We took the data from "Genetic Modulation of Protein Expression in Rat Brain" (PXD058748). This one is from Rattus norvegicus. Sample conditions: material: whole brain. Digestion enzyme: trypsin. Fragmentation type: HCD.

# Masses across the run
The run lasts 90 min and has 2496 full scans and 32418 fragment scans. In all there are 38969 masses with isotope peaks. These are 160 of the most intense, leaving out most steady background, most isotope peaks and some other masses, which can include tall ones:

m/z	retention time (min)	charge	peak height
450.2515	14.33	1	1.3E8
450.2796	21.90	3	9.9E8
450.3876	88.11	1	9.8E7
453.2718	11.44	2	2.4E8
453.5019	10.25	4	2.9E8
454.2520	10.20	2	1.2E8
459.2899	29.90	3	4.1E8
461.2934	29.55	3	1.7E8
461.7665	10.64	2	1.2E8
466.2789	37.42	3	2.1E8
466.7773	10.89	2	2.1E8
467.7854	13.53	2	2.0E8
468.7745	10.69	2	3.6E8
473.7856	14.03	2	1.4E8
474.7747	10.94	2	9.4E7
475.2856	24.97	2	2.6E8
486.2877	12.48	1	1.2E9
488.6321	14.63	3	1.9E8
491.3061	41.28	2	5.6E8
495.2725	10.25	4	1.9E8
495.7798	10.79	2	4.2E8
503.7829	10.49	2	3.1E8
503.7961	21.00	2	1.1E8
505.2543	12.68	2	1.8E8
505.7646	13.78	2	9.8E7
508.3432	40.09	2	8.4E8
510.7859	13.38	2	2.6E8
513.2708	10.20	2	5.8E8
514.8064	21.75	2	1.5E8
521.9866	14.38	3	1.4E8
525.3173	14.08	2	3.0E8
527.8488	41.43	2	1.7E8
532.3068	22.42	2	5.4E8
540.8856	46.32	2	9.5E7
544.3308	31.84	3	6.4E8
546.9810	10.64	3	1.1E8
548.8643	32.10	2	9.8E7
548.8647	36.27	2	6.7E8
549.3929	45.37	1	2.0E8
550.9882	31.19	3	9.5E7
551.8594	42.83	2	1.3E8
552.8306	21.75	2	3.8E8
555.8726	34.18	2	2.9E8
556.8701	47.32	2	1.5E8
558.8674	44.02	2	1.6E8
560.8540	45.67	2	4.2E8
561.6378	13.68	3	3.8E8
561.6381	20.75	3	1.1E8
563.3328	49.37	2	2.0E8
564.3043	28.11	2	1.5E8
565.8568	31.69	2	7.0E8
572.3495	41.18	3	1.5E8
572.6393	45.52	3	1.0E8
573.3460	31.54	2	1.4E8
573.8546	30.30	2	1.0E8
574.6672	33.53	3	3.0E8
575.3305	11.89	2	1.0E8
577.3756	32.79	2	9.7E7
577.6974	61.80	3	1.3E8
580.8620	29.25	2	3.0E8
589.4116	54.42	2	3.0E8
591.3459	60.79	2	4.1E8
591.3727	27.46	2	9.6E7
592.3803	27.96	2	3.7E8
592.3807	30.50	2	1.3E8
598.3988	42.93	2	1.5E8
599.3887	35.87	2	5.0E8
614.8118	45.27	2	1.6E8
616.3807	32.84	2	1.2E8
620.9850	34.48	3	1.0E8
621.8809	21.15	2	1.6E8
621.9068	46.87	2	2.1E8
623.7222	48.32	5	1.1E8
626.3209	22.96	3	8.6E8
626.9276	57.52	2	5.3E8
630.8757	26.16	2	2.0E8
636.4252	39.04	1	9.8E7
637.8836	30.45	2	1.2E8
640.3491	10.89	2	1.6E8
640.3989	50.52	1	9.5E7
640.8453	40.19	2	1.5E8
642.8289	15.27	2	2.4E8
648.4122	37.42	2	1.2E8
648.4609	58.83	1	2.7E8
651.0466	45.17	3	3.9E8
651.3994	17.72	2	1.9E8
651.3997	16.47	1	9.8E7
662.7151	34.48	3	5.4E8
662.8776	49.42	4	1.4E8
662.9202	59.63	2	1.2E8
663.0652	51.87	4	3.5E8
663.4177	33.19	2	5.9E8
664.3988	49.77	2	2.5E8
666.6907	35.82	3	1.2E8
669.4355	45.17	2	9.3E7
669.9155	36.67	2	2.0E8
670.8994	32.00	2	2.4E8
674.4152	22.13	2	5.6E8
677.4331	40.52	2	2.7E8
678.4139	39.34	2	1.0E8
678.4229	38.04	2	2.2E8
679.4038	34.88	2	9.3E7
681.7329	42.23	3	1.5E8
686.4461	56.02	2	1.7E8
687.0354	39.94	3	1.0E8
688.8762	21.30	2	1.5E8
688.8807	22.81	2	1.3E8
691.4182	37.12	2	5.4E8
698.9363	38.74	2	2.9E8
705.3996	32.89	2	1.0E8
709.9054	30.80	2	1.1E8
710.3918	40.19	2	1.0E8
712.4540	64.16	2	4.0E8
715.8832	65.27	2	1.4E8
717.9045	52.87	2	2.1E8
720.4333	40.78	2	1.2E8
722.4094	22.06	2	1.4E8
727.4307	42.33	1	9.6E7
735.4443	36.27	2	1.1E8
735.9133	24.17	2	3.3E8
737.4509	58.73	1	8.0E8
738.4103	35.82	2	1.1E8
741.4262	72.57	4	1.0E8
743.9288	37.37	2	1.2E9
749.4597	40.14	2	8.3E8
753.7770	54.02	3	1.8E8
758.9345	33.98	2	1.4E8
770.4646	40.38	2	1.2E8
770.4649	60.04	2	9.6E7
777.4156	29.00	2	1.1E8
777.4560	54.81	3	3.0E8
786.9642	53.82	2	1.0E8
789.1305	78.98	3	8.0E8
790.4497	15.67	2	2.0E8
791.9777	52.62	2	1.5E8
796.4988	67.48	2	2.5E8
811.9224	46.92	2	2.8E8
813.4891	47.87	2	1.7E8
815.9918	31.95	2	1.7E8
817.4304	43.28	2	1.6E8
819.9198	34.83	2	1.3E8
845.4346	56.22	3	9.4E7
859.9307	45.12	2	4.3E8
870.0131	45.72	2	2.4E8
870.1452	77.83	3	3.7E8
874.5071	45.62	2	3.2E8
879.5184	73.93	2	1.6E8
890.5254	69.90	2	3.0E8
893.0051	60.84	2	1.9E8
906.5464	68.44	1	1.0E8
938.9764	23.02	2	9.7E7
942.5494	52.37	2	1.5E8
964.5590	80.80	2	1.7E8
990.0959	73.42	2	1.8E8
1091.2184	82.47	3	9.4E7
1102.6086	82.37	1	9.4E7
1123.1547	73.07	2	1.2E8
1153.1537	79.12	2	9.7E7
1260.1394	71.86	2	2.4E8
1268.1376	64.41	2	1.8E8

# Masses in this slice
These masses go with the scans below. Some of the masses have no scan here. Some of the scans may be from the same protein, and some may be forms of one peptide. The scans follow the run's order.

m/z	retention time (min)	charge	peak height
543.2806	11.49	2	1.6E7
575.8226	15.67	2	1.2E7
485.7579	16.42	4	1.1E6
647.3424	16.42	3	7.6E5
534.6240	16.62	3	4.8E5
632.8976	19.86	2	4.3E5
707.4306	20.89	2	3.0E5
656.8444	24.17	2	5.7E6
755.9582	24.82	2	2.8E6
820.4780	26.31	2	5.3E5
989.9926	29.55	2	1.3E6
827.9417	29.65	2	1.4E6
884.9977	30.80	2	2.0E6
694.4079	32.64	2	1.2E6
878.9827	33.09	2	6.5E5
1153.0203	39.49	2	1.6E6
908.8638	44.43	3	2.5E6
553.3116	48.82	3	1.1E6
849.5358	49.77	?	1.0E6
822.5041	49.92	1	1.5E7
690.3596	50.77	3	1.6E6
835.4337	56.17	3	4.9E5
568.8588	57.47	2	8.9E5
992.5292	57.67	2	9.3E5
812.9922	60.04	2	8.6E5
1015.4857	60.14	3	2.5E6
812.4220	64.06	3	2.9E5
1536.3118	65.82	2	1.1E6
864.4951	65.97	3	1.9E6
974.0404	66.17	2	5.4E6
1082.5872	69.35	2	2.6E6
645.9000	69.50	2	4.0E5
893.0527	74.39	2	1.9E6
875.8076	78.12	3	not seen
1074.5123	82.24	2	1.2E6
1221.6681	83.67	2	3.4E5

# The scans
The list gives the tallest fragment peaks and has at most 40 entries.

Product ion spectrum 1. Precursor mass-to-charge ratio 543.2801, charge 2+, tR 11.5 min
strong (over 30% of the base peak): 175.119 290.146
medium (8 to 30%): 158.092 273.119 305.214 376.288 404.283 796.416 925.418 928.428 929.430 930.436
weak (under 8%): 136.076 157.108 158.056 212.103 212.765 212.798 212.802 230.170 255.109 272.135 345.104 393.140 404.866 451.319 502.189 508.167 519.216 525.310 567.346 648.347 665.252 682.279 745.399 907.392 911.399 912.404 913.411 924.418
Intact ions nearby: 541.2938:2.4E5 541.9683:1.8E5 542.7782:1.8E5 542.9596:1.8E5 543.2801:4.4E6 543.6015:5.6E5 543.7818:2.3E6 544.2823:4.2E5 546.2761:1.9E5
Possible sequences:
  [TMTpro]-VYGGDDR (98%)
Fragment assignments:
immonium Y	136.08
y1-H2O	157.11
y1-NH3	158.09
y1	175.12
y2-H2O	272.14
y2-NH3	273.12
y2	290.15
tag ion	305.21
internal GGDD	345.10
a1	376.29
internal YGGD	393.14
b1	404.28
y5-NH3	502.19
y5	519.22
b2	567.35
y6-NH3	665.25
y6	682.28
b5	796.42

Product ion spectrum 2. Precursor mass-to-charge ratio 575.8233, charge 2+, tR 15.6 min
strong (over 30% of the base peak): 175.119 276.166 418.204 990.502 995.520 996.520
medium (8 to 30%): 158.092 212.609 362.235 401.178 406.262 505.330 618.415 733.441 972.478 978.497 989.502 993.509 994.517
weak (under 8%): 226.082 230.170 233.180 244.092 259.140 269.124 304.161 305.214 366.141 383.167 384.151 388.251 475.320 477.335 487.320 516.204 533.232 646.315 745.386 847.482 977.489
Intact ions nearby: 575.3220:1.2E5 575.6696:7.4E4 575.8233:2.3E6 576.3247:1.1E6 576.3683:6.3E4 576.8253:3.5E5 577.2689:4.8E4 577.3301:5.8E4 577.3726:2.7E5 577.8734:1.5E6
Possible sequences:
  [TMTpro]-TVLDNER (99%)
Fragment assignments:
y1-NH3	158.09
y1	175.12
internal NE-H2O	226.08
internal NE	244.09
y2	304.16
tag ion	305.21
y3-NH3	401.18
b1	406.26
y3	418.20
a2	477.34
b2-H2O	487.32
b2	505.33
y4-NH3	516.20
y4	533.23
b3	618.42
y5	646.32
b4	733.44
y6	745.39
b5	847.48

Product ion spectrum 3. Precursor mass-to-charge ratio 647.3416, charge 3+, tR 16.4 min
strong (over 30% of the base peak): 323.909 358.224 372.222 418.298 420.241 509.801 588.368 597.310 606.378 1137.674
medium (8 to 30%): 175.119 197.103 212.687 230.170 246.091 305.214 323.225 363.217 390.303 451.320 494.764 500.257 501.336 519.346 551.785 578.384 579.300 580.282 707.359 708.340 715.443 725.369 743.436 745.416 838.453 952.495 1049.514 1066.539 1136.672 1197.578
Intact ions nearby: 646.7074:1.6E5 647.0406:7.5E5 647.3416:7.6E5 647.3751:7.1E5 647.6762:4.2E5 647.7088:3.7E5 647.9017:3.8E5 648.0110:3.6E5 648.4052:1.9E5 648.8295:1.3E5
Possible sequences:
  [TMTpro]-LTSHMNNLQPSHTR (99%)
Fragment assignments:
y1	175.12
internal MN	246.09
tag ion	305.21
b4-H2O++	363.22
b4++	372.22
a1	390.30
b1	418.30
b6++	494.76
y4	500.26
b2-H2O	501.34
b2	519.35
b7++	551.79
a3	578.38
y5-H2O	579.30
y5-NH3	580.28
b3-H2O	588.37
y5	597.31
b3	606.38
y6-H2O	707.36
y6-NH3	708.34
a4	715.44
y6	725.37
b4	743.44
y7	838.45
y8	952.50
y9-NH3	1049.51
y9	1066.54
y10	1197.58

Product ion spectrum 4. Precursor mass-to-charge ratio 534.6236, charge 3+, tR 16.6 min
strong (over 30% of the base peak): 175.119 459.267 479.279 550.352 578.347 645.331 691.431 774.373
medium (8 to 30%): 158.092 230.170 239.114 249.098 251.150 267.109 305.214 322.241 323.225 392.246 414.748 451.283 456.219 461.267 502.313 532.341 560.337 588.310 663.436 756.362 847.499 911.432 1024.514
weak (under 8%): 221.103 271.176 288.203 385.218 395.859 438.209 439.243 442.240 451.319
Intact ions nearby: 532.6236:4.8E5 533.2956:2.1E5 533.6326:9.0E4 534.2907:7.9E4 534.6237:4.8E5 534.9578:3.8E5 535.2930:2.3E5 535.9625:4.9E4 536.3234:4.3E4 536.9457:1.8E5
Possible sequences:
  [TMTpro]-SSVLHEGEGNIR (99%)
Fragment assignments:
y1-NH3	158.09
y1	175.12
internal HE-CO	239.11
internal HE-H2O	249.10
internal LH	251.15
internal HE	267.11
y2-NH3	271.18
y2	288.20
tag ion	305.21
y3-NH3	385.22
b1	392.25
b5++	414.75
y4-NH3	442.24
a2	451.28
y8++	456.22
y4	459.27
b2-H2O	461.27
b2	479.28
a3	550.35
b3-H2O	560.34
b3	578.35
y5	588.31
y6	645.33
a4	663.44
b4	691.43
y7-H2O	756.36
y7	774.37
y8	911.43
y9	1024.51

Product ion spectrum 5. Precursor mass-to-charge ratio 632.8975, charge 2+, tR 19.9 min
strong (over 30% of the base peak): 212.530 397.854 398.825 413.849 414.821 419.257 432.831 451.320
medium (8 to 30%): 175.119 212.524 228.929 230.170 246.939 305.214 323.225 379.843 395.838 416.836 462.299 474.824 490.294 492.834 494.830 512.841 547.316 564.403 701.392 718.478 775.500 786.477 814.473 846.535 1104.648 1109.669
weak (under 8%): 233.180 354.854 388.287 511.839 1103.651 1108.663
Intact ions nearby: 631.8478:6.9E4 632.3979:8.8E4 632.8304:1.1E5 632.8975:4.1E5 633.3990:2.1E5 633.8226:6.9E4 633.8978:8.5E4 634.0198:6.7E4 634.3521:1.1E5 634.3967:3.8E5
Possible sequences:
  [TMTpro]-NAGPGIK[TMTpro] (95%)
Fragment assignments:
tag ion	305.21
b1	419.26
y1	451.32
a2	462.30
b2	490.29
b3	547.32
y2	564.40
b5	701.39
y4	718.48
y5	775.50
a6	786.48
b6	814.47
y6	846.54

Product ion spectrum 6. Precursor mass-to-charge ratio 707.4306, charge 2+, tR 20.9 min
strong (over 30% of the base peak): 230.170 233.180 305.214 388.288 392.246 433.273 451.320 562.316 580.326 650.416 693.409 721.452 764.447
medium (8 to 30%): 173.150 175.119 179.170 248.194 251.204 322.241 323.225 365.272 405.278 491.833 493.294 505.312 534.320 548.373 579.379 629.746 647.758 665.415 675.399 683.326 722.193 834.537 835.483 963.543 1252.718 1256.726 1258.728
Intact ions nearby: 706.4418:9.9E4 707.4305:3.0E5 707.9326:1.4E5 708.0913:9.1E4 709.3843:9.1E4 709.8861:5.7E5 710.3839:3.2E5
Possible sequences:
  [TMTpro]-STSIAAQK[TMTpro] (99%)
Fragment assignments:
tag ion	305.21
b1	392.25
y1	451.32
b2	493.29
b3-H2O	562.32
y2	579.38
b3	580.33
y3	650.42
a4	665.42
b4-H2O	675.40
b4	693.41
y4	721.45
b5	764.45
y5	834.54
b6	835.48
b7	963.54

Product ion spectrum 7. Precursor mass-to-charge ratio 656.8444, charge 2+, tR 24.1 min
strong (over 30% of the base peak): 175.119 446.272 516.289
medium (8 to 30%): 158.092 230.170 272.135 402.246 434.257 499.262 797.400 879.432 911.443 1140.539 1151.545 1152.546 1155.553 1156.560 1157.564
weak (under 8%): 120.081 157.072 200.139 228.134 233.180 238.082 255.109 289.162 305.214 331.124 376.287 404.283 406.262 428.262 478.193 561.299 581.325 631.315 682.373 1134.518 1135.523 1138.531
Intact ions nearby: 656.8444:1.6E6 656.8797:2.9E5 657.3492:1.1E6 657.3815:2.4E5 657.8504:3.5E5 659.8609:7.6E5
Possible sequences:
  [TMTpro]-EFTDNINR (99%)
Fragment assignments:
immonium F	120.08
y1-NH3	158.09
y1	175.12
internal NI-CO	200.14
internal NI	228.13
y2-NH3	272.14
y2	289.16
tag ion	305.21
internal TDN	331.12
y3	402.25
a1	406.26
b1	434.26
internal FTDN	478.19
y4-NH3	499.26
y4	516.29
b2	581.33
y5	631.32
b3	682.37
b4	797.40
y7	879.43
b5	911.44

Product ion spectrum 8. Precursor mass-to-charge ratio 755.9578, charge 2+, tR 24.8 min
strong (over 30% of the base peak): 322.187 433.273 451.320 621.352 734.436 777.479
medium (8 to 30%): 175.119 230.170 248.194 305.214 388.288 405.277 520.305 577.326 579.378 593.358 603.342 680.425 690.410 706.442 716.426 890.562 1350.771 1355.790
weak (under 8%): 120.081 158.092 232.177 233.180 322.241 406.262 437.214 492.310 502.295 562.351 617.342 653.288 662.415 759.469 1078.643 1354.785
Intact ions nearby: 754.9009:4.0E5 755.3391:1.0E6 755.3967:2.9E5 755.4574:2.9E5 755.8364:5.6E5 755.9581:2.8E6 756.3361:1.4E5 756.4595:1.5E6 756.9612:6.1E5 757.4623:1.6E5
Possible sequences:
  [TMTpro]-QSTLPTQK[TMTpro] (99%)
Fragment assignments:
tag ion	305.21
a1	405.28
b1	433.27
y1	451.32
a2	492.31
b2-H2O	502.30
b2	520.31
y2-NH3	562.35
y2	579.38
a3	593.36
b3-H2O	603.34
b3	621.35
y3-H2O	662.42
y3	680.43
a4	706.44
b4-H2O	716.43
b4	734.44
y4-H2O	759.47
y4	777.48
y5	890.56
y7	1078.64

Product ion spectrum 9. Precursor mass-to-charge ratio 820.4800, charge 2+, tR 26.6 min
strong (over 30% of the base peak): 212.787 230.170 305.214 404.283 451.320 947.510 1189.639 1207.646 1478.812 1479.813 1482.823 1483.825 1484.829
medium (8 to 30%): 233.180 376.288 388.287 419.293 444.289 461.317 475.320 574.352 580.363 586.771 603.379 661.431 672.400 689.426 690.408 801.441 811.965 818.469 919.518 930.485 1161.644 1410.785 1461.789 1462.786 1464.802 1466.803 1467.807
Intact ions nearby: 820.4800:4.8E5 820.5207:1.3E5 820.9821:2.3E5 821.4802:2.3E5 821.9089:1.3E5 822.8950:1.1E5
Possible sequences:
  [TMTpro]-RVEEELEK[TMTpro] (99%)
Fragment assignments:
tag ion	305.21
y1	451.32
b1	461.32
y2	580.36
a3	661.43
b3-NH3	672.40
b3	689.43
b4-NH3	801.44
parent-NH3++	811.97
b4	818.47
a5	919.52
b5-NH3	930.49
b5	947.51
a7	1161.64
b7	1189.64

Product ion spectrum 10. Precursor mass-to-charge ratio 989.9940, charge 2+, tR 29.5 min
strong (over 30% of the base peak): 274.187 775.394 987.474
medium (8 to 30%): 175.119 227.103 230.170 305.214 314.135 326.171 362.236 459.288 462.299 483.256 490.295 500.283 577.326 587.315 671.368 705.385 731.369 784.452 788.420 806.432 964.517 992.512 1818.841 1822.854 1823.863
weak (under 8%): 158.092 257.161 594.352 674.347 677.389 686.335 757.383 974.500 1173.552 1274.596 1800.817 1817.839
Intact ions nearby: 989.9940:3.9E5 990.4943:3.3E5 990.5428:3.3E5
Possible sequences:
  [TMTpro]-GQSQTWPDTSSPEVR (99%)
Fragment assignments:
y1-NH3	158.09
y1	175.12
internal PE	227.10
y2-NH3	257.16
y2	274.19
tag ion	305.21
internal PDT	314.14
internal PEV	326.17
b1	362.24
a2	462.30
y4-NH3	483.26
b2	490.30
y4	500.28
b3	577.33
y5	587.32
y6	674.35
a4	677.39
b4	705.39
y7-H2O	757.38
y7	775.39
b5-H2O	788.42
b5	806.43
a6	964.52
b6-H2O	974.50
y9	987.47
b6	992.51
y10	1173.55
y11	1274.60

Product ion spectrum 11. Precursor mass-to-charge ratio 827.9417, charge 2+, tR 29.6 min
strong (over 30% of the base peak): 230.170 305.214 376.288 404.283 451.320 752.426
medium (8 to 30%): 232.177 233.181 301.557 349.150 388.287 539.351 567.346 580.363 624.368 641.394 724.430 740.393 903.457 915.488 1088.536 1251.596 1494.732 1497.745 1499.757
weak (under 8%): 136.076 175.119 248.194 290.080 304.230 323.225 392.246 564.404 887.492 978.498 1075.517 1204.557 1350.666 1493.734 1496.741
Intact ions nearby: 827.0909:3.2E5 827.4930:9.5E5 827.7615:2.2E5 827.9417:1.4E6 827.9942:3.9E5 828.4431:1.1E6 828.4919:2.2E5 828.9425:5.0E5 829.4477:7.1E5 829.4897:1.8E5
Possible sequences:
  [TMTpro]-VYGQYC[Carbamidomethyl]EK[TMTpro] (99%)
Fragment assignments:
immonium Y	136.08
internal C[Carbamidomethyl]E	290.08
tag ion	305.21
internal YGQ	349.15
a1	376.29
b1	404.28
y1	451.32
a2	539.35
b2	567.35
y2	580.36
b3	624.37
a4	724.43
y3	740.39
b4	752.43
a5	887.49
y4	903.46
b5	915.49
b6	1075.52
y6	1088.54
b7	1204.56
y7	1251.60

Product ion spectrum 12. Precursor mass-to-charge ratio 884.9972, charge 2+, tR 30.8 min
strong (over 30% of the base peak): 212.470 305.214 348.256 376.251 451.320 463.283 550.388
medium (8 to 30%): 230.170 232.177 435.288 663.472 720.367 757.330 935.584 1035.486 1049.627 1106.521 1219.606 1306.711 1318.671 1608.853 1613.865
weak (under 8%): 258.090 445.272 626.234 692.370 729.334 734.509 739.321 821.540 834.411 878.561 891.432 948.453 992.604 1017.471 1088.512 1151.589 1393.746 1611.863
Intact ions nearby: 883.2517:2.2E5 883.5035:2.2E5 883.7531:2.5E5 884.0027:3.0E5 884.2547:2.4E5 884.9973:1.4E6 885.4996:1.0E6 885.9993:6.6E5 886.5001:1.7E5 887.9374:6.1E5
Possible sequences:
  [TMTpro]-ASPC[Carbamidomethyl]GGGGSALVK[TMTpro] (99%)
Fragment assignments:
internal PC[Carbamidomethyl]	258.09
tag ion	305.21
a1	348.26
b1	376.25
a2	435.29
b2-H2O	445.27
y1	451.32
b2	463.28
y2	550.39
y3	663.47
a4	692.37
b4	720.37
y4	734.51
y5	821.54
b6	834.41
y6	878.56
b7	891.43
y7	935.58
b8	948.45
y8	992.60
b9-H2O	1017.47
b9	1035.49
y9	1049.63
b10-H2O	1088.51
b10	1106.52
b11	1219.61
y11	1306.71
b12	1318.67
y12	1393.75

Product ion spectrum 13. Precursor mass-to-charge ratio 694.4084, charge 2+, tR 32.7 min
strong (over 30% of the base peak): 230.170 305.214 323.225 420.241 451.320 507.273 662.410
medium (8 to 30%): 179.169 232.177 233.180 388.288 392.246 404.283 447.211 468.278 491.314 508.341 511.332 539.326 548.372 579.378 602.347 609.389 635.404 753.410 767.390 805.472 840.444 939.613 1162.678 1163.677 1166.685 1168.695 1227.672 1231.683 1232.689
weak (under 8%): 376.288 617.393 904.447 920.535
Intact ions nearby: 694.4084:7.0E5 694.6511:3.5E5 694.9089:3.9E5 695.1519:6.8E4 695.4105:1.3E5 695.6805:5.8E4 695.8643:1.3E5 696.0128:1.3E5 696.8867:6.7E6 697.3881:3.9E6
Possible sequences:
  [TMTpro]-YGLDSPK[TMTpro] (65%)
  [TMTpro]-YSPTSPK[TMTpro] (25%)
Fragment assignments for the first candidate:
tag ion	305.21
y1	451.32
b1	468.28
y2	548.37
y3-H2O	617.39
y3	635.40
b4	753.41
b5	840.44
y6	920.54

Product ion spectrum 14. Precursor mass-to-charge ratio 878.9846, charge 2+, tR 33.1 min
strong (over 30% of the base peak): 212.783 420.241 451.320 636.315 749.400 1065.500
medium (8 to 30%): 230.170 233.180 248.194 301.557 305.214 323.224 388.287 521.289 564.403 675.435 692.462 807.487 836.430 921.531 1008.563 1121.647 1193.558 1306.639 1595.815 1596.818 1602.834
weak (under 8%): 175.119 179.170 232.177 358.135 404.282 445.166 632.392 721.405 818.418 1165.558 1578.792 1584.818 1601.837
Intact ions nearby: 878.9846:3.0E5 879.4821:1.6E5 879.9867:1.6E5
Possible sequences:
  [TMTpro]-DTDLSNDQIK[TMTpro] (99%)
Fragment assignments:
tag ion	305.21
internal NDQ	358.14
b1	420.24
internal SNDQ	445.17
y1	451.32
b2	521.29
y2	564.40
b3	636.32
y3-NH3	675.44
y3	692.46
a4	721.41
b4	749.40
y4	807.49
b5-H2O	818.42
b5	836.43
y5	921.53
y6	1008.56
b7	1065.50
y7	1121.65
a8	1165.56
b8	1193.56
b9	1306.64

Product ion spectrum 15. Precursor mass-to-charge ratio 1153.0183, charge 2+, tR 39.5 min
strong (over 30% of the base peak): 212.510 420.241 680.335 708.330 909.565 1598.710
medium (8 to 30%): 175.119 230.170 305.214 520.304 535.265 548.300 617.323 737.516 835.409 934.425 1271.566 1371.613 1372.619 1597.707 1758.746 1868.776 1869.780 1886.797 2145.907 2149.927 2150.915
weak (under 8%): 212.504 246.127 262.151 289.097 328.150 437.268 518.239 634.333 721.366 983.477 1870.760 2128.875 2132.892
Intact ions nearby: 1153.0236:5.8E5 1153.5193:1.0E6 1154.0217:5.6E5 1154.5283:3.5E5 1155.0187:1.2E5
Possible sequences:
  [TMTpro]-DQC[Carbamidomethyl]PETC[Carbamidomethyl]QFNSVC[Carbamidomethyl]LSR (99%)
Fragment assignments:
y1	175.12
y2	262.15
internal QC[Carbamidomethyl]	289.10
tag ion	305.21
internal PET	328.15
b1	420.24
y4-NH3	518.24
a2	520.30
y4	535.27
b2	548.30
y5	634.33
a3	680.34
b3	708.33
y6	721.37
y7	835.41
b5	934.43
y11	1371.61
y11 isotope	1372.62
y13	1597.71
y15-NH3	1868.78
y15-NH3 isotope	1869.78

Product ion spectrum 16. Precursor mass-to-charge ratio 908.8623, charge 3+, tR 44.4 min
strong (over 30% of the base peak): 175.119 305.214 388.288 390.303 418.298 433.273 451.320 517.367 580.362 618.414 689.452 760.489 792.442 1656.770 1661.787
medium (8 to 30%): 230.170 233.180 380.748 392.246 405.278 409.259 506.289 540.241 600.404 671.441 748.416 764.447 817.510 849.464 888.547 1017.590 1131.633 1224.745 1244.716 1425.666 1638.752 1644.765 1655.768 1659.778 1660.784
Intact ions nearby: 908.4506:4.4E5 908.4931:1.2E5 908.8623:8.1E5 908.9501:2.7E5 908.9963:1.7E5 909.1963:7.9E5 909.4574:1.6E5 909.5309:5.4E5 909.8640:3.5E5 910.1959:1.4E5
Possible sequences:
  [TMTpro]-IVTAAGAENIQQK[TMTpro]PDEK[TMTpro] (99%)
Fragment assignments:
tag ion	305.21
a1	390.30
b1	418.30
y1	451.32
b2	517.37
y2	580.36
b3-H2O	600.40
b3	618.41
b4-H2O	671.44
b4	689.45
b5	760.49
y4	792.44
b6	817.51
b7	888.55
b8	1017.59
b9	1131.63
y5	1224.75
b10	1244.72
Likely interfering peptide: [TMTpro]-SGGIETIANEYSDR, charge 2, m/z 908.45; its peaks: y1 175.12, b3 506.29, y4 540.24, b5 748.42, b6 849.46

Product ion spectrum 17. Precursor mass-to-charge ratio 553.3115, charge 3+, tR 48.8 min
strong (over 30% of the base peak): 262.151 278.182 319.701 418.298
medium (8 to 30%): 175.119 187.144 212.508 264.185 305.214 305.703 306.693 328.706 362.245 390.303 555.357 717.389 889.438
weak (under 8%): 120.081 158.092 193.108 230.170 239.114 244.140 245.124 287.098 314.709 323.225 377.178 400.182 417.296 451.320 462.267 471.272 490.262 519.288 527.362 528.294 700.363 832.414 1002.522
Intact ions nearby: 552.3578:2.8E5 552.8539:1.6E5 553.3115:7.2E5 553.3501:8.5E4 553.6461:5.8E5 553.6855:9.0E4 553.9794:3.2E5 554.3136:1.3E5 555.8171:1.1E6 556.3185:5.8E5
Possible sequences:
  [TMTpro]-LHTLGDNLLDSR (99%)
Fragment assignments:
y1-NH3	158.09
y1	175.12
internal HT	239.11
y2-H2O	244.14
y2-NH3	245.12
y2	262.15
b2++	278.18
internal GDN	287.10
tag ion	305.21
b3-H2O++	319.70
b3++	328.71
y3	377.18
a1	390.30
internal LGDN	400.18
b1	418.30
b6-H2O++	462.27
b6++	471.27
y4	490.26
b7-H2O++	519.29
a2	527.36
b7++	528.29
b2	555.36
y6-NH3	700.36
y6	717.39
y7	832.41
y8	889.44
y9	1002.52

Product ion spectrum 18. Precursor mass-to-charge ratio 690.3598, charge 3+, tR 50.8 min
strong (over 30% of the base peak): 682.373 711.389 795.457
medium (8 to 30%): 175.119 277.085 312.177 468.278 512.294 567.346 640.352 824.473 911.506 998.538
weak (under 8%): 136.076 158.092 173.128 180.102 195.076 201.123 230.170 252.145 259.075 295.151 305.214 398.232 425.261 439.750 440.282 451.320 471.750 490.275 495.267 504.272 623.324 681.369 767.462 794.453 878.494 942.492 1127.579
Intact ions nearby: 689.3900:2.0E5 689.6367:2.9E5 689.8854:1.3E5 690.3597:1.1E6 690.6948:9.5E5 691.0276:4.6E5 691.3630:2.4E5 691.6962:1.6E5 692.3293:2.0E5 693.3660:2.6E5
Possible sequences:
  [TMTpro]-YVDLM[Oxidation]ESSIAQSIHR (99%)
Fragment assignments:
immonium Y	136.08
y1-NH3	158.09
internal SI-CO	173.13
y1	175.12
internal SI	201.12
internal M[Oxidation]E-H2O	259.08
internal M[Oxidation]E	277.09
y2-NH3	295.15
tag ion	305.21
y2	312.18
y3	425.26
a1	440.28
b1	468.28
y4-NH3	495.27
y4	512.29
b2	567.35
y5-NH3	623.32
y5	640.35
b3	682.37
y6	711.39
a4	767.46
b4	795.46
y7	824.47
b5-CH4SO	878.49
y8	911.51
b5	942.49
y9	998.54
y10	1127.58

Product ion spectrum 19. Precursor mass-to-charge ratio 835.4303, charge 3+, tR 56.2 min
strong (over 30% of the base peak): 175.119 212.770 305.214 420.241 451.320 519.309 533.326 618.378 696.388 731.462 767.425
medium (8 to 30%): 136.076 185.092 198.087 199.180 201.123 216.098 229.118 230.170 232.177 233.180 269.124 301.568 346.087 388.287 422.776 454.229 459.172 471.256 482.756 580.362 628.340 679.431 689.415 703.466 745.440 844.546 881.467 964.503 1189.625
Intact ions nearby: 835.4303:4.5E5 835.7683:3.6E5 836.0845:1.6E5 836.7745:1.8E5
Possible sequences:
  [TMTpro]-DVVLIDDDVEC[Carbamidomethyl]TM[Oxidation]VEK[TMTpro] (99%)
Fragment assignments:
internal ID-CO	201.12
internal ID	229.12
tag ion	305.21
internal DDD	346.09
b1	420.24
y1	451.32
internal IDDD	459.17
b2	519.31
y2	580.36
b3	618.38
y3	679.43
a4	703.47
b4	731.46
b5	844.55
b8	1189.63

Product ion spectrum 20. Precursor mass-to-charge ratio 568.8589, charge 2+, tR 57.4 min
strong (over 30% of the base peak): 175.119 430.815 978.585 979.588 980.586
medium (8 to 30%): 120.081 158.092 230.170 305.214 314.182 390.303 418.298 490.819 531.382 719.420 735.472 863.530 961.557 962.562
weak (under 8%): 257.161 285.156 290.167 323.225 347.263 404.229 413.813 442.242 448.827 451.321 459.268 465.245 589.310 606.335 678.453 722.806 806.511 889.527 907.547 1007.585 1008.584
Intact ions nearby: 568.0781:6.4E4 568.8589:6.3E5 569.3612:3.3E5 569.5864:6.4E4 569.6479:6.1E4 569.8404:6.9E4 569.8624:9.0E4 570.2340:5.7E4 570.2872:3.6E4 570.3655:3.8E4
Possible sequences:
  [TMTpro]-LLFGAGVR (99%)
Fragment assignments:
immonium F	120.08
y1-NH3	158.09
y1	175.12
y2-NH3	257.16
internal GAGV	285.16
tag ion	305.21
y3-NH3	314.18
a1	390.30
b1	418.30
y5-NH3	442.24
y5	459.27
b2	531.38
y6-NH3	589.31
y6	606.34
b3	678.45
y7	719.42
b4	735.47
b5	806.51
b6	863.53

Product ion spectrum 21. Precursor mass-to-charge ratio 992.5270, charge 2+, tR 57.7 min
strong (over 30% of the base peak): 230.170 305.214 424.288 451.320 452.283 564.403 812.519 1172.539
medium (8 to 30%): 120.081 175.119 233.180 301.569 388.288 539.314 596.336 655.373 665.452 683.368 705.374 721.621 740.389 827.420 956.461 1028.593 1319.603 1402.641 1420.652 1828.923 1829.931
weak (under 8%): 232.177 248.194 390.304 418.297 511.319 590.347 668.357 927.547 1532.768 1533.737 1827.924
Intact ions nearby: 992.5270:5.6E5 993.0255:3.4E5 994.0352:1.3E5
Possible sequences:
  [TMTpro]-FSGSGSETDFTLK[TMTpro] (99%)
Fragment assignments:
immonium F	120.08
tag ion	305.21
a1	424.29
y1	451.32
b1	452.28
a2	511.32
b2	539.31
y2	564.40
b3	596.34
a4	655.37
y3	665.45
b4	683.37
b5	740.39
y4	812.52
b6	827.42
y5	927.55
b7	956.46
y6	1028.59
b9	1172.54
b10	1319.60
b11-H2O	1402.64
b11	1420.65
y12	1532.77
b12	1533.74

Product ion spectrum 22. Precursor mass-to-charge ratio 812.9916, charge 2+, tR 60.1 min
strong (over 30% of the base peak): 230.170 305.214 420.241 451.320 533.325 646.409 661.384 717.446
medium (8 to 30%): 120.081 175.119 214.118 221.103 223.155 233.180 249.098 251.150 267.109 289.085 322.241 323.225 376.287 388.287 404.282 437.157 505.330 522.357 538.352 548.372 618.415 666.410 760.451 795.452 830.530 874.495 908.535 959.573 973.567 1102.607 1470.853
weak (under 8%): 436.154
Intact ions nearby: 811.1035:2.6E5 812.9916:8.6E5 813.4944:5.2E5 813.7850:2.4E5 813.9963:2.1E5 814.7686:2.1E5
Possible sequences:
  [TMTpro]-DLLALEQSK[TMTpro] (99%)
Fragment assignments:
tag ion	305.21
b1	420.24
y1	451.32
a2	505.33
b2	533.33
y2	538.35
a3	618.42
b3	646.41
y3	666.41
b4	717.45
y4	795.45
b5	830.53
y5	908.54
b6	959.57

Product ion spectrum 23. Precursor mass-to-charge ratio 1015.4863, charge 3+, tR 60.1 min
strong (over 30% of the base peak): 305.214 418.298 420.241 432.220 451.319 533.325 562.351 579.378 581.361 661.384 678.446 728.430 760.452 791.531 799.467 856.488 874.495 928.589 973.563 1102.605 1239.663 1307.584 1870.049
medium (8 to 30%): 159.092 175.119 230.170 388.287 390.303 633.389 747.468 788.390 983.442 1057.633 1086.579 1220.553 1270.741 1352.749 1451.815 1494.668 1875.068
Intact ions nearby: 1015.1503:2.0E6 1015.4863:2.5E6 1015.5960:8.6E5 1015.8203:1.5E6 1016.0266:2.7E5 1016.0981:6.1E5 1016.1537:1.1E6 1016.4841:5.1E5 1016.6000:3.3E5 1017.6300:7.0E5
Possible sequences:
  [TMTpro]-IYFAGTETATQWSGYM[Oxidation]EGAVEAGER (90%)
Fragment assignments:
immonium W	159.09
y1	175.12
tag ion	305.21
a1	390.30
b1	418.30
y4	432.22
b2	581.36
b3	728.43
y8	788.39
b4	799.47
b5	856.49
b7	1086.58
y12-CH4SO	1220.55
y13-CH4SO	1307.58
Likely interfering peptide: [TMTpro]-DLQVNVEHLVQK[TMTpro], charge 2, m/z 1015.60; its peaks: y1 451.32, b2 533.33, y2 579.38, b3 661.38, y3 678.45, b4 760.45, y4 791.53, b5 874.50, y5 928.59, b6 973.56, y6 1057.63, b7 1102.61, b8 1239.66, y8 1270.74, b9 1352.75, b10 1451.82

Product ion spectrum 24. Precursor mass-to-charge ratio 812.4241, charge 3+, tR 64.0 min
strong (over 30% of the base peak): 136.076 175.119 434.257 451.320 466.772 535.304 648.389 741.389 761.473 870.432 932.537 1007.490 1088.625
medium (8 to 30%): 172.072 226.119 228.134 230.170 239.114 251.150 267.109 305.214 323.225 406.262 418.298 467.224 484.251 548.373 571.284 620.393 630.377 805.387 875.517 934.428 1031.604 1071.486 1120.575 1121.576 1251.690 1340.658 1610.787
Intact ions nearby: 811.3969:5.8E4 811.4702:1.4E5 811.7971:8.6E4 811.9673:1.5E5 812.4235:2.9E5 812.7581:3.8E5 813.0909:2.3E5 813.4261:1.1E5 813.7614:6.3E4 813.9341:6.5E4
Possible sequences:
  [TMTpro]-ETLLNGVGYLHEGLSPM[Oxidation]ER (99%)
Fragment assignments:
immonium Y	136.08
internal NG	172.07
y1	175.12
internal LN	228.13
internal HE-CO	239.11
internal LH	251.15
internal HE	267.11
tag ion	305.21
a1	406.26
b1	434.26
y4-CH4SO	484.25
b2	535.30
y5-CH4SO	571.28
a3	620.39
b3-H2O	630.38
b3	648.39
y7-CH4SO	741.39
b4	761.47
y7	805.39
y8-CH4SO	870.43
b5	875.52
b6	932.54
y8	934.43
y9-CH4SO	1007.49
b7	1031.60
y9	1071.49
b8	1088.63
y10-CH4SO	1120.58
y10-CH4SO isotope	1121.58
b9	1251.69
y12-CH4SO	1340.66
y15-CH4SO	1610.79

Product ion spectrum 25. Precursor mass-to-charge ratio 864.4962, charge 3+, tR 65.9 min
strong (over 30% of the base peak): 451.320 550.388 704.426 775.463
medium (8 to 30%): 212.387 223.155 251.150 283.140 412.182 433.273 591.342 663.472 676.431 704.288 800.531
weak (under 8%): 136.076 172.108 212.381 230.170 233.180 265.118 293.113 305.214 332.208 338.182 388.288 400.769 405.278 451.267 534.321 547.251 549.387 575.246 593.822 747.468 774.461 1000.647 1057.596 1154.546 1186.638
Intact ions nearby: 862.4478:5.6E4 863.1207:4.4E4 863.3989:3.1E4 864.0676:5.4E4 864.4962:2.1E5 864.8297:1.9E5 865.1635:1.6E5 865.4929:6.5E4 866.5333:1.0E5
Possible sequences:
  [TMTpro]-QTGLAPGQEYEISLHIVK[TMTpro] (99%)
Fragment assignments:
immonium Y	136.08
internal LH-CO	223.16
internal LH	251.15
internal EY-CO	265.12
internal PGQ	283.14
internal EY	293.11
tag ion	305.21
internal SLH	338.18
y4++	400.77
a1	405.28
internal PGQE	412.18
b1	433.27
internal ISLH	451.27
y1	451.32
b2	534.32
y2	550.39
internal PGQEY	575.25
b3	591.34
y3	663.47
a4	676.43
internal PGQEYE	704.29
b4	704.43
a5	747.47
b5	775.46
y4	800.53
y6	1000.65
b8	1057.60
b9	1186.64

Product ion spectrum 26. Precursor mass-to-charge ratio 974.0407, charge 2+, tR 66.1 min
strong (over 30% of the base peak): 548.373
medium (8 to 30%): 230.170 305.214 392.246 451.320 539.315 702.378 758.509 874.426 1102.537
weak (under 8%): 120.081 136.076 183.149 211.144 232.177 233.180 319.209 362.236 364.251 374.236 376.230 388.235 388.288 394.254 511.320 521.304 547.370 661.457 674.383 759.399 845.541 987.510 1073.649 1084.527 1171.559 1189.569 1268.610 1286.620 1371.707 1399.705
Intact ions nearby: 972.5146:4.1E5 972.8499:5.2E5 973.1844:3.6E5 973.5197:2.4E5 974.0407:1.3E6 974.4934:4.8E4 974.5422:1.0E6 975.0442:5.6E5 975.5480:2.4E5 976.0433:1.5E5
Possible sequences:
  [TMTpro]-SFYGDLDSPLPK[TMTpro] (99%)
Fragment assignments:
immonium F	120.08
immonium Y	136.08
internal PL-CO	183.15
internal PL	211.14
tag ion	305.21
a1	364.25
b1	392.25
y1	451.32
a2	511.32
b2-H2O	521.30
b2	539.32
y2	548.37
y3	661.46
a3	674.38
b3	702.38
y4	758.51
b4	759.40
y5	845.54
b5	874.43
b6	987.51
y7	1073.65
b7-H2O	1084.53
b7	1102.54
b8-H2O	1171.56
b8	1189.57
b9-H2O	1268.61
b9	1286.62
a10	1371.71
b10	1399.71

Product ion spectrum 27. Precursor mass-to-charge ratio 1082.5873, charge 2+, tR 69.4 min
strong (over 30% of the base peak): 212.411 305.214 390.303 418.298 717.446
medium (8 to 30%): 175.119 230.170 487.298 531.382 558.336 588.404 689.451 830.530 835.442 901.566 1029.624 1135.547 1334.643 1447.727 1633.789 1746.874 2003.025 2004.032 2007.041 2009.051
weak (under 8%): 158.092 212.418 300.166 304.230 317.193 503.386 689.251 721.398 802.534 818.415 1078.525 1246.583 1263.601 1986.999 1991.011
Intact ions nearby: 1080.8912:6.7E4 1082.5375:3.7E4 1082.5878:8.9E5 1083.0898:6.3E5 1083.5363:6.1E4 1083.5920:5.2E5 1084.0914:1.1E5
Possible sequences:
  [TMTpro]-LLGEIAQGNENYAGIAAR (99%)
Fragment assignments:
y1-NH3	158.09
y1	175.12
y3-NH3	300.17
tag ion	305.21
y3	317.19
a1	390.30
b1	418.30
y5	487.30
a2	503.39
b2	531.38
y6	558.34
b3	588.40
a4	689.45
b4	717.45
y7	721.40
a5	802.53
y8-NH3	818.42
b5	830.53
y8	835.44
b6	901.57
b7	1029.62
y10	1078.53
y11	1135.55
y12-NH3	1246.58
y12	1263.60
y13	1334.64
y14	1447.73
y16	1633.79
y17	1746.87

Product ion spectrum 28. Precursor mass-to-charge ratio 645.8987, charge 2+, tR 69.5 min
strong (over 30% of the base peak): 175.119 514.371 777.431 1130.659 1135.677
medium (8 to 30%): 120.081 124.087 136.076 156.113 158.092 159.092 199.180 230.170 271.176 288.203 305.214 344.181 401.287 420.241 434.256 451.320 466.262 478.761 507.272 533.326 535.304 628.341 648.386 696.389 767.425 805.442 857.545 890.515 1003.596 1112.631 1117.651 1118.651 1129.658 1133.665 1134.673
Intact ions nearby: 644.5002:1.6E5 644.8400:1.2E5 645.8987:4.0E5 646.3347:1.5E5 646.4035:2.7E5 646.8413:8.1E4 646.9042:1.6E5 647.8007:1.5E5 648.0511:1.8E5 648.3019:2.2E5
Possible sequences:
  [TMTpro]-ETLEILLR (95%)
Fragment assignments:
y1-NH3	158.09
y1	175.12
y2-NH3	271.18
y2	288.20
tag ion	305.21
internal TLE	344.18
y3	401.29
b1	434.26
y4	514.37
b2	535.30
b3	648.39
b4	777.43
y7	857.55
b5	890.52
b6	1003.60

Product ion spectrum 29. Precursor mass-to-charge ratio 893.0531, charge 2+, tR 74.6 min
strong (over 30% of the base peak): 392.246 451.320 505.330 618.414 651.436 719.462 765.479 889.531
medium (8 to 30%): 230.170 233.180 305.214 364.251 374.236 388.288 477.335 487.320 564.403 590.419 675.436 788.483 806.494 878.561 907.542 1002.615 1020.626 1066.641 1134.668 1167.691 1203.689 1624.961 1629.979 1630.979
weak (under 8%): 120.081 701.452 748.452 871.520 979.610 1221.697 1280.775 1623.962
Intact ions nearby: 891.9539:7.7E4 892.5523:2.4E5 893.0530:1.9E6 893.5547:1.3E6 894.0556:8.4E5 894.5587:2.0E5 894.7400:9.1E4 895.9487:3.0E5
Possible sequences:
  [TMTpro]-SLLTSTINSIK[TMTpro] (99%)
Fragment assignments:
tag ion	305.21
a1	364.25
b1	392.25
y1	451.32
a2	477.34
b2-H2O	487.32
b2	505.33
y2	564.40
a3	590.42
b3	618.41
y3	651.44
b4-H2O	701.45
b4	719.46
y4-NH3	748.45
y4	765.48
b5-H2O	788.48
b5	806.49
y5	878.56
b6-H2O	889.53
b6	907.54
y6	979.61
b7-H2O	1002.62
b7	1020.63
y7	1066.64
b8	1134.67
y8	1167.69
b9-H2O	1203.69
b9	1221.70
y9	1280.78

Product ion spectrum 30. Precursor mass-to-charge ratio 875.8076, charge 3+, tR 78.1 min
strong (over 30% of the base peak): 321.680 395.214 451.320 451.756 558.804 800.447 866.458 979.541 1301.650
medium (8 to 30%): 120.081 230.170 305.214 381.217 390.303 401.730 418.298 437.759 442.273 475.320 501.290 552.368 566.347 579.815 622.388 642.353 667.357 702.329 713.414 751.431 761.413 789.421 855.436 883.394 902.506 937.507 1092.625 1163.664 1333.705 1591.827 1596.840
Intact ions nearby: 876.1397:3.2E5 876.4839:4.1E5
Possible sequences:
  [TMTpro]-LGFEDLIAEPPTTHSFDK[TMTpro] (99%)
Fragment assignments:
immonium F	120.08
tag ion	305.21
a1	390.30
b1	418.30
y1	451.32
b2	475.32
y2	566.35
b3	622.39
y9++	667.36
y3	713.41
b4	751.43
y4	800.45
b5	866.46
y5	937.51
b6	979.54
b7	1092.63
b8	1163.66
y9	1333.71

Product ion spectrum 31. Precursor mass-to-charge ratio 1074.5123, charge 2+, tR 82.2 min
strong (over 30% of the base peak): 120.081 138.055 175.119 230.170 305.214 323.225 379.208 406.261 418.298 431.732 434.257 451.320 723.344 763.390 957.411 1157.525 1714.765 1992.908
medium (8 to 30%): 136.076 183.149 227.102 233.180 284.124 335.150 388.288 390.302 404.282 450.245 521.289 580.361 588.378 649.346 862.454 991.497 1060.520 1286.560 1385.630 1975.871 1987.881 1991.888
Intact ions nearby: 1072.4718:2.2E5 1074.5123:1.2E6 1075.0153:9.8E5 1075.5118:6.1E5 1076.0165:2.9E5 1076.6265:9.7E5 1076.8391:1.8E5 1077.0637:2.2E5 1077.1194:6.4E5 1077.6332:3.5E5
Possible sequences:
  [TMTpro]-ESQNVESIFMC[Carbamidomethyl]LAC[Carbamidomethyl]R (99%)
Fragment assignments:
immonium F	120.08
y1	175.12
tag ion	305.21
y2	335.15
a1	406.26
b1	434.26
b2	521.29
b3	649.35
b4	763.39
b5	862.45
y7	957.41
b6	991.50
b7-H2O	1060.52
y9	1157.53
y10	1286.56
y11	1385.63
y14	1714.77

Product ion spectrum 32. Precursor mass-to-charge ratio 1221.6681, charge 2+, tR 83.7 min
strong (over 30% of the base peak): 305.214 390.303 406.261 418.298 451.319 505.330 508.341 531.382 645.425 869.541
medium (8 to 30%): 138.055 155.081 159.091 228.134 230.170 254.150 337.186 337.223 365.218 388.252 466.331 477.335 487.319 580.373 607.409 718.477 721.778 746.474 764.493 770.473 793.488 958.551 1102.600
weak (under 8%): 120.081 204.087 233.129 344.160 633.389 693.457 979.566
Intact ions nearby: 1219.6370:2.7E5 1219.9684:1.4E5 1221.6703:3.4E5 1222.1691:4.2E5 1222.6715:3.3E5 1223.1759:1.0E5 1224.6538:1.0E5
Possible sequences:
  [TMTpro]-LLNTPDGSPYTWWVGK[TMTpro] (99%)
Fragment assignments:
immonium W	159.09
internal LN	228.13
tag ion	305.21
a1	390.30
b1	418.30
y1	451.32
y2	508.34
b2	531.38
y3	607.41
b3	645.43
a4	718.48
b4	746.47
y4	793.49
b6	958.55
y5	979.57
b8	1102.60

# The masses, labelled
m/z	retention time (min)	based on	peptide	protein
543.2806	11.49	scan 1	[TMTpro]-VYGGDDR	Hagh
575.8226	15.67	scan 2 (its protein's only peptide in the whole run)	[TMTpro]-TVLDNER	Abca8a (rests on one peptide)
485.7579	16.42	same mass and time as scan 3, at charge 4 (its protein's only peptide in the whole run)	[TMTpro]-LTSHMNNLQPSHTR	Mt-nd4 (rests on one peptide)
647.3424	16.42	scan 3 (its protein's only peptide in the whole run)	[TMTpro]-LTSHMNNLQPSHTR	Mt-nd4 (rests on one peptide)
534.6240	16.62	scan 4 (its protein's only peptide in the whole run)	[TMTpro]-SSVLHEGEGNIR	Vps41 (rests on one peptide)
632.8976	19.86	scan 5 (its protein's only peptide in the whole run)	[TMTpro]-NAGPGIK[TMTpro]	Atrnl1 (rests on one peptide)
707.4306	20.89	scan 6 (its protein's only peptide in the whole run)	[TMTpro]-STSIAAQK[TMTpro]	Pgghg (rests on one peptide)
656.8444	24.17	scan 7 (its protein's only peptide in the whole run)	[TMTpro]-EFTDNINR	Hscb (rests on one peptide)
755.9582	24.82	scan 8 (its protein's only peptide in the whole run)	[TMTpro]-QSTLPTQK[TMTpro]	Cnksr2 (rests on one peptide)
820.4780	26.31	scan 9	[TMTpro]-RVEEELEK[TMTpro]	Arglu1
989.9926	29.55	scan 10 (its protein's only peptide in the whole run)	[TMTpro]-GQSQTWPDTSSPEVR	Srrm2 (rests on one peptide)
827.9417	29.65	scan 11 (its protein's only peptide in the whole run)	[TMTpro]-VYGQYC[Carbamidomethyl]EK[TMTpro]	Itgb8 (rests on one peptide)
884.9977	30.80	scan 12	[TMTpro]-ASPC[Carbamidomethyl]GGGGSALVK[TMTpro]	Camkk2
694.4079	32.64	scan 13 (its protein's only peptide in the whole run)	[TMTpro]-YGLDSPK[TMTpro] (uncertain)	Rnf130, if the peptide is right (rests on one peptide)
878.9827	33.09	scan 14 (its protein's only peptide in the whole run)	[TMTpro]-DTDLSNDQIK[TMTpro]	Rbm12b (rests on one peptide)
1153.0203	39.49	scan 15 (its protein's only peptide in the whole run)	[TMTpro]-DQC[Carbamidomethyl]PETC[Carbamidomethyl]QFNSVC[Carbamidomethyl]LSR	Agrn (rests on one peptide)
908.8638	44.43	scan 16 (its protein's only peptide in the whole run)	[TMTpro]-IVTAAGAENIQQK[TMTpro]PDEK[TMTpro]	Pds5a (rests on one peptide)
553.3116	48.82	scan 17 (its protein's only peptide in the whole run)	[TMTpro]-LHTLGDNLLDSR	Lamb1 (rests on one peptide)
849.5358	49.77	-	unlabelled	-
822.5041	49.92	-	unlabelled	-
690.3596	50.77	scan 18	[TMTpro]-YVDLM[Oxidation]ESSIAQSIHR	Cadps
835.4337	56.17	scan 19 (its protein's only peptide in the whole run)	[TMTpro]-DVVLIDDDVEC[Carbamidomethyl]TM[Oxidation]VEK[TMTpro]	Prkcd (rests on one peptide)
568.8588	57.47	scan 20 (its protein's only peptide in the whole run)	[TMTpro]-LLFGAGVR	Tsr2 (rests on one peptide)
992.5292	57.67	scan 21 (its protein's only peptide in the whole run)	[TMTpro]-FSGSGSETDFTLK[TMTpro]	Ig-like domain-containing protein (A0A8I5ZY02) (rests on one peptide)
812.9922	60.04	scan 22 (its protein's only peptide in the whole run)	[TMTpro]-DLLALEQSK[TMTpro]	Pdpr (rests on one peptide)
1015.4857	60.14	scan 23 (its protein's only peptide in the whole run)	[TMTpro]-IYFAGTETATQWSGYM[Oxidation]EGAVEAGER	Maoa (rests on one peptide)
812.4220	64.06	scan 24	[TMTpro]-ETLLNGVGYLHEGLSPM[Oxidation]ER	Snrnp200
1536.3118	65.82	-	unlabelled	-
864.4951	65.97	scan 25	[TMTpro]-QTGLAPGQEYEISLHIVK[TMTpro]	Tnc
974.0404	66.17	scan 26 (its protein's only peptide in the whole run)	[TMTpro]-SFYGDLDSPLPK[TMTpro]	Mtcl3 (rests on one peptide)
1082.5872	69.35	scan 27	[TMTpro]-LLGEIAQGNENYAGIAAR	Tln1
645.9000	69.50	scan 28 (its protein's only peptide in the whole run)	[TMTpro]-ETLEILLR	Asnsd1 (rests on one peptide)
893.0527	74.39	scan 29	[TMTpro]-SLLTSTINSIK[TMTpro]	Myo5a
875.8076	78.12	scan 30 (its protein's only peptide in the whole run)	[TMTpro]-LGFEDLIAEPPTTHSFDK[TMTpro]	Cav2 (rests on one peptide)
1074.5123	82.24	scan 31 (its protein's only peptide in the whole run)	[TMTpro]-ESQNVESIFMC[Carbamidomethyl]LAC[Carbamidomethyl]R	Rab33a (rests on one peptide)
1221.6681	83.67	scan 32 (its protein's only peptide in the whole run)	[TMTpro]-LLNTPDGSPYTWWVGK[TMTpro]	Cntnap2 (rests on one peptide)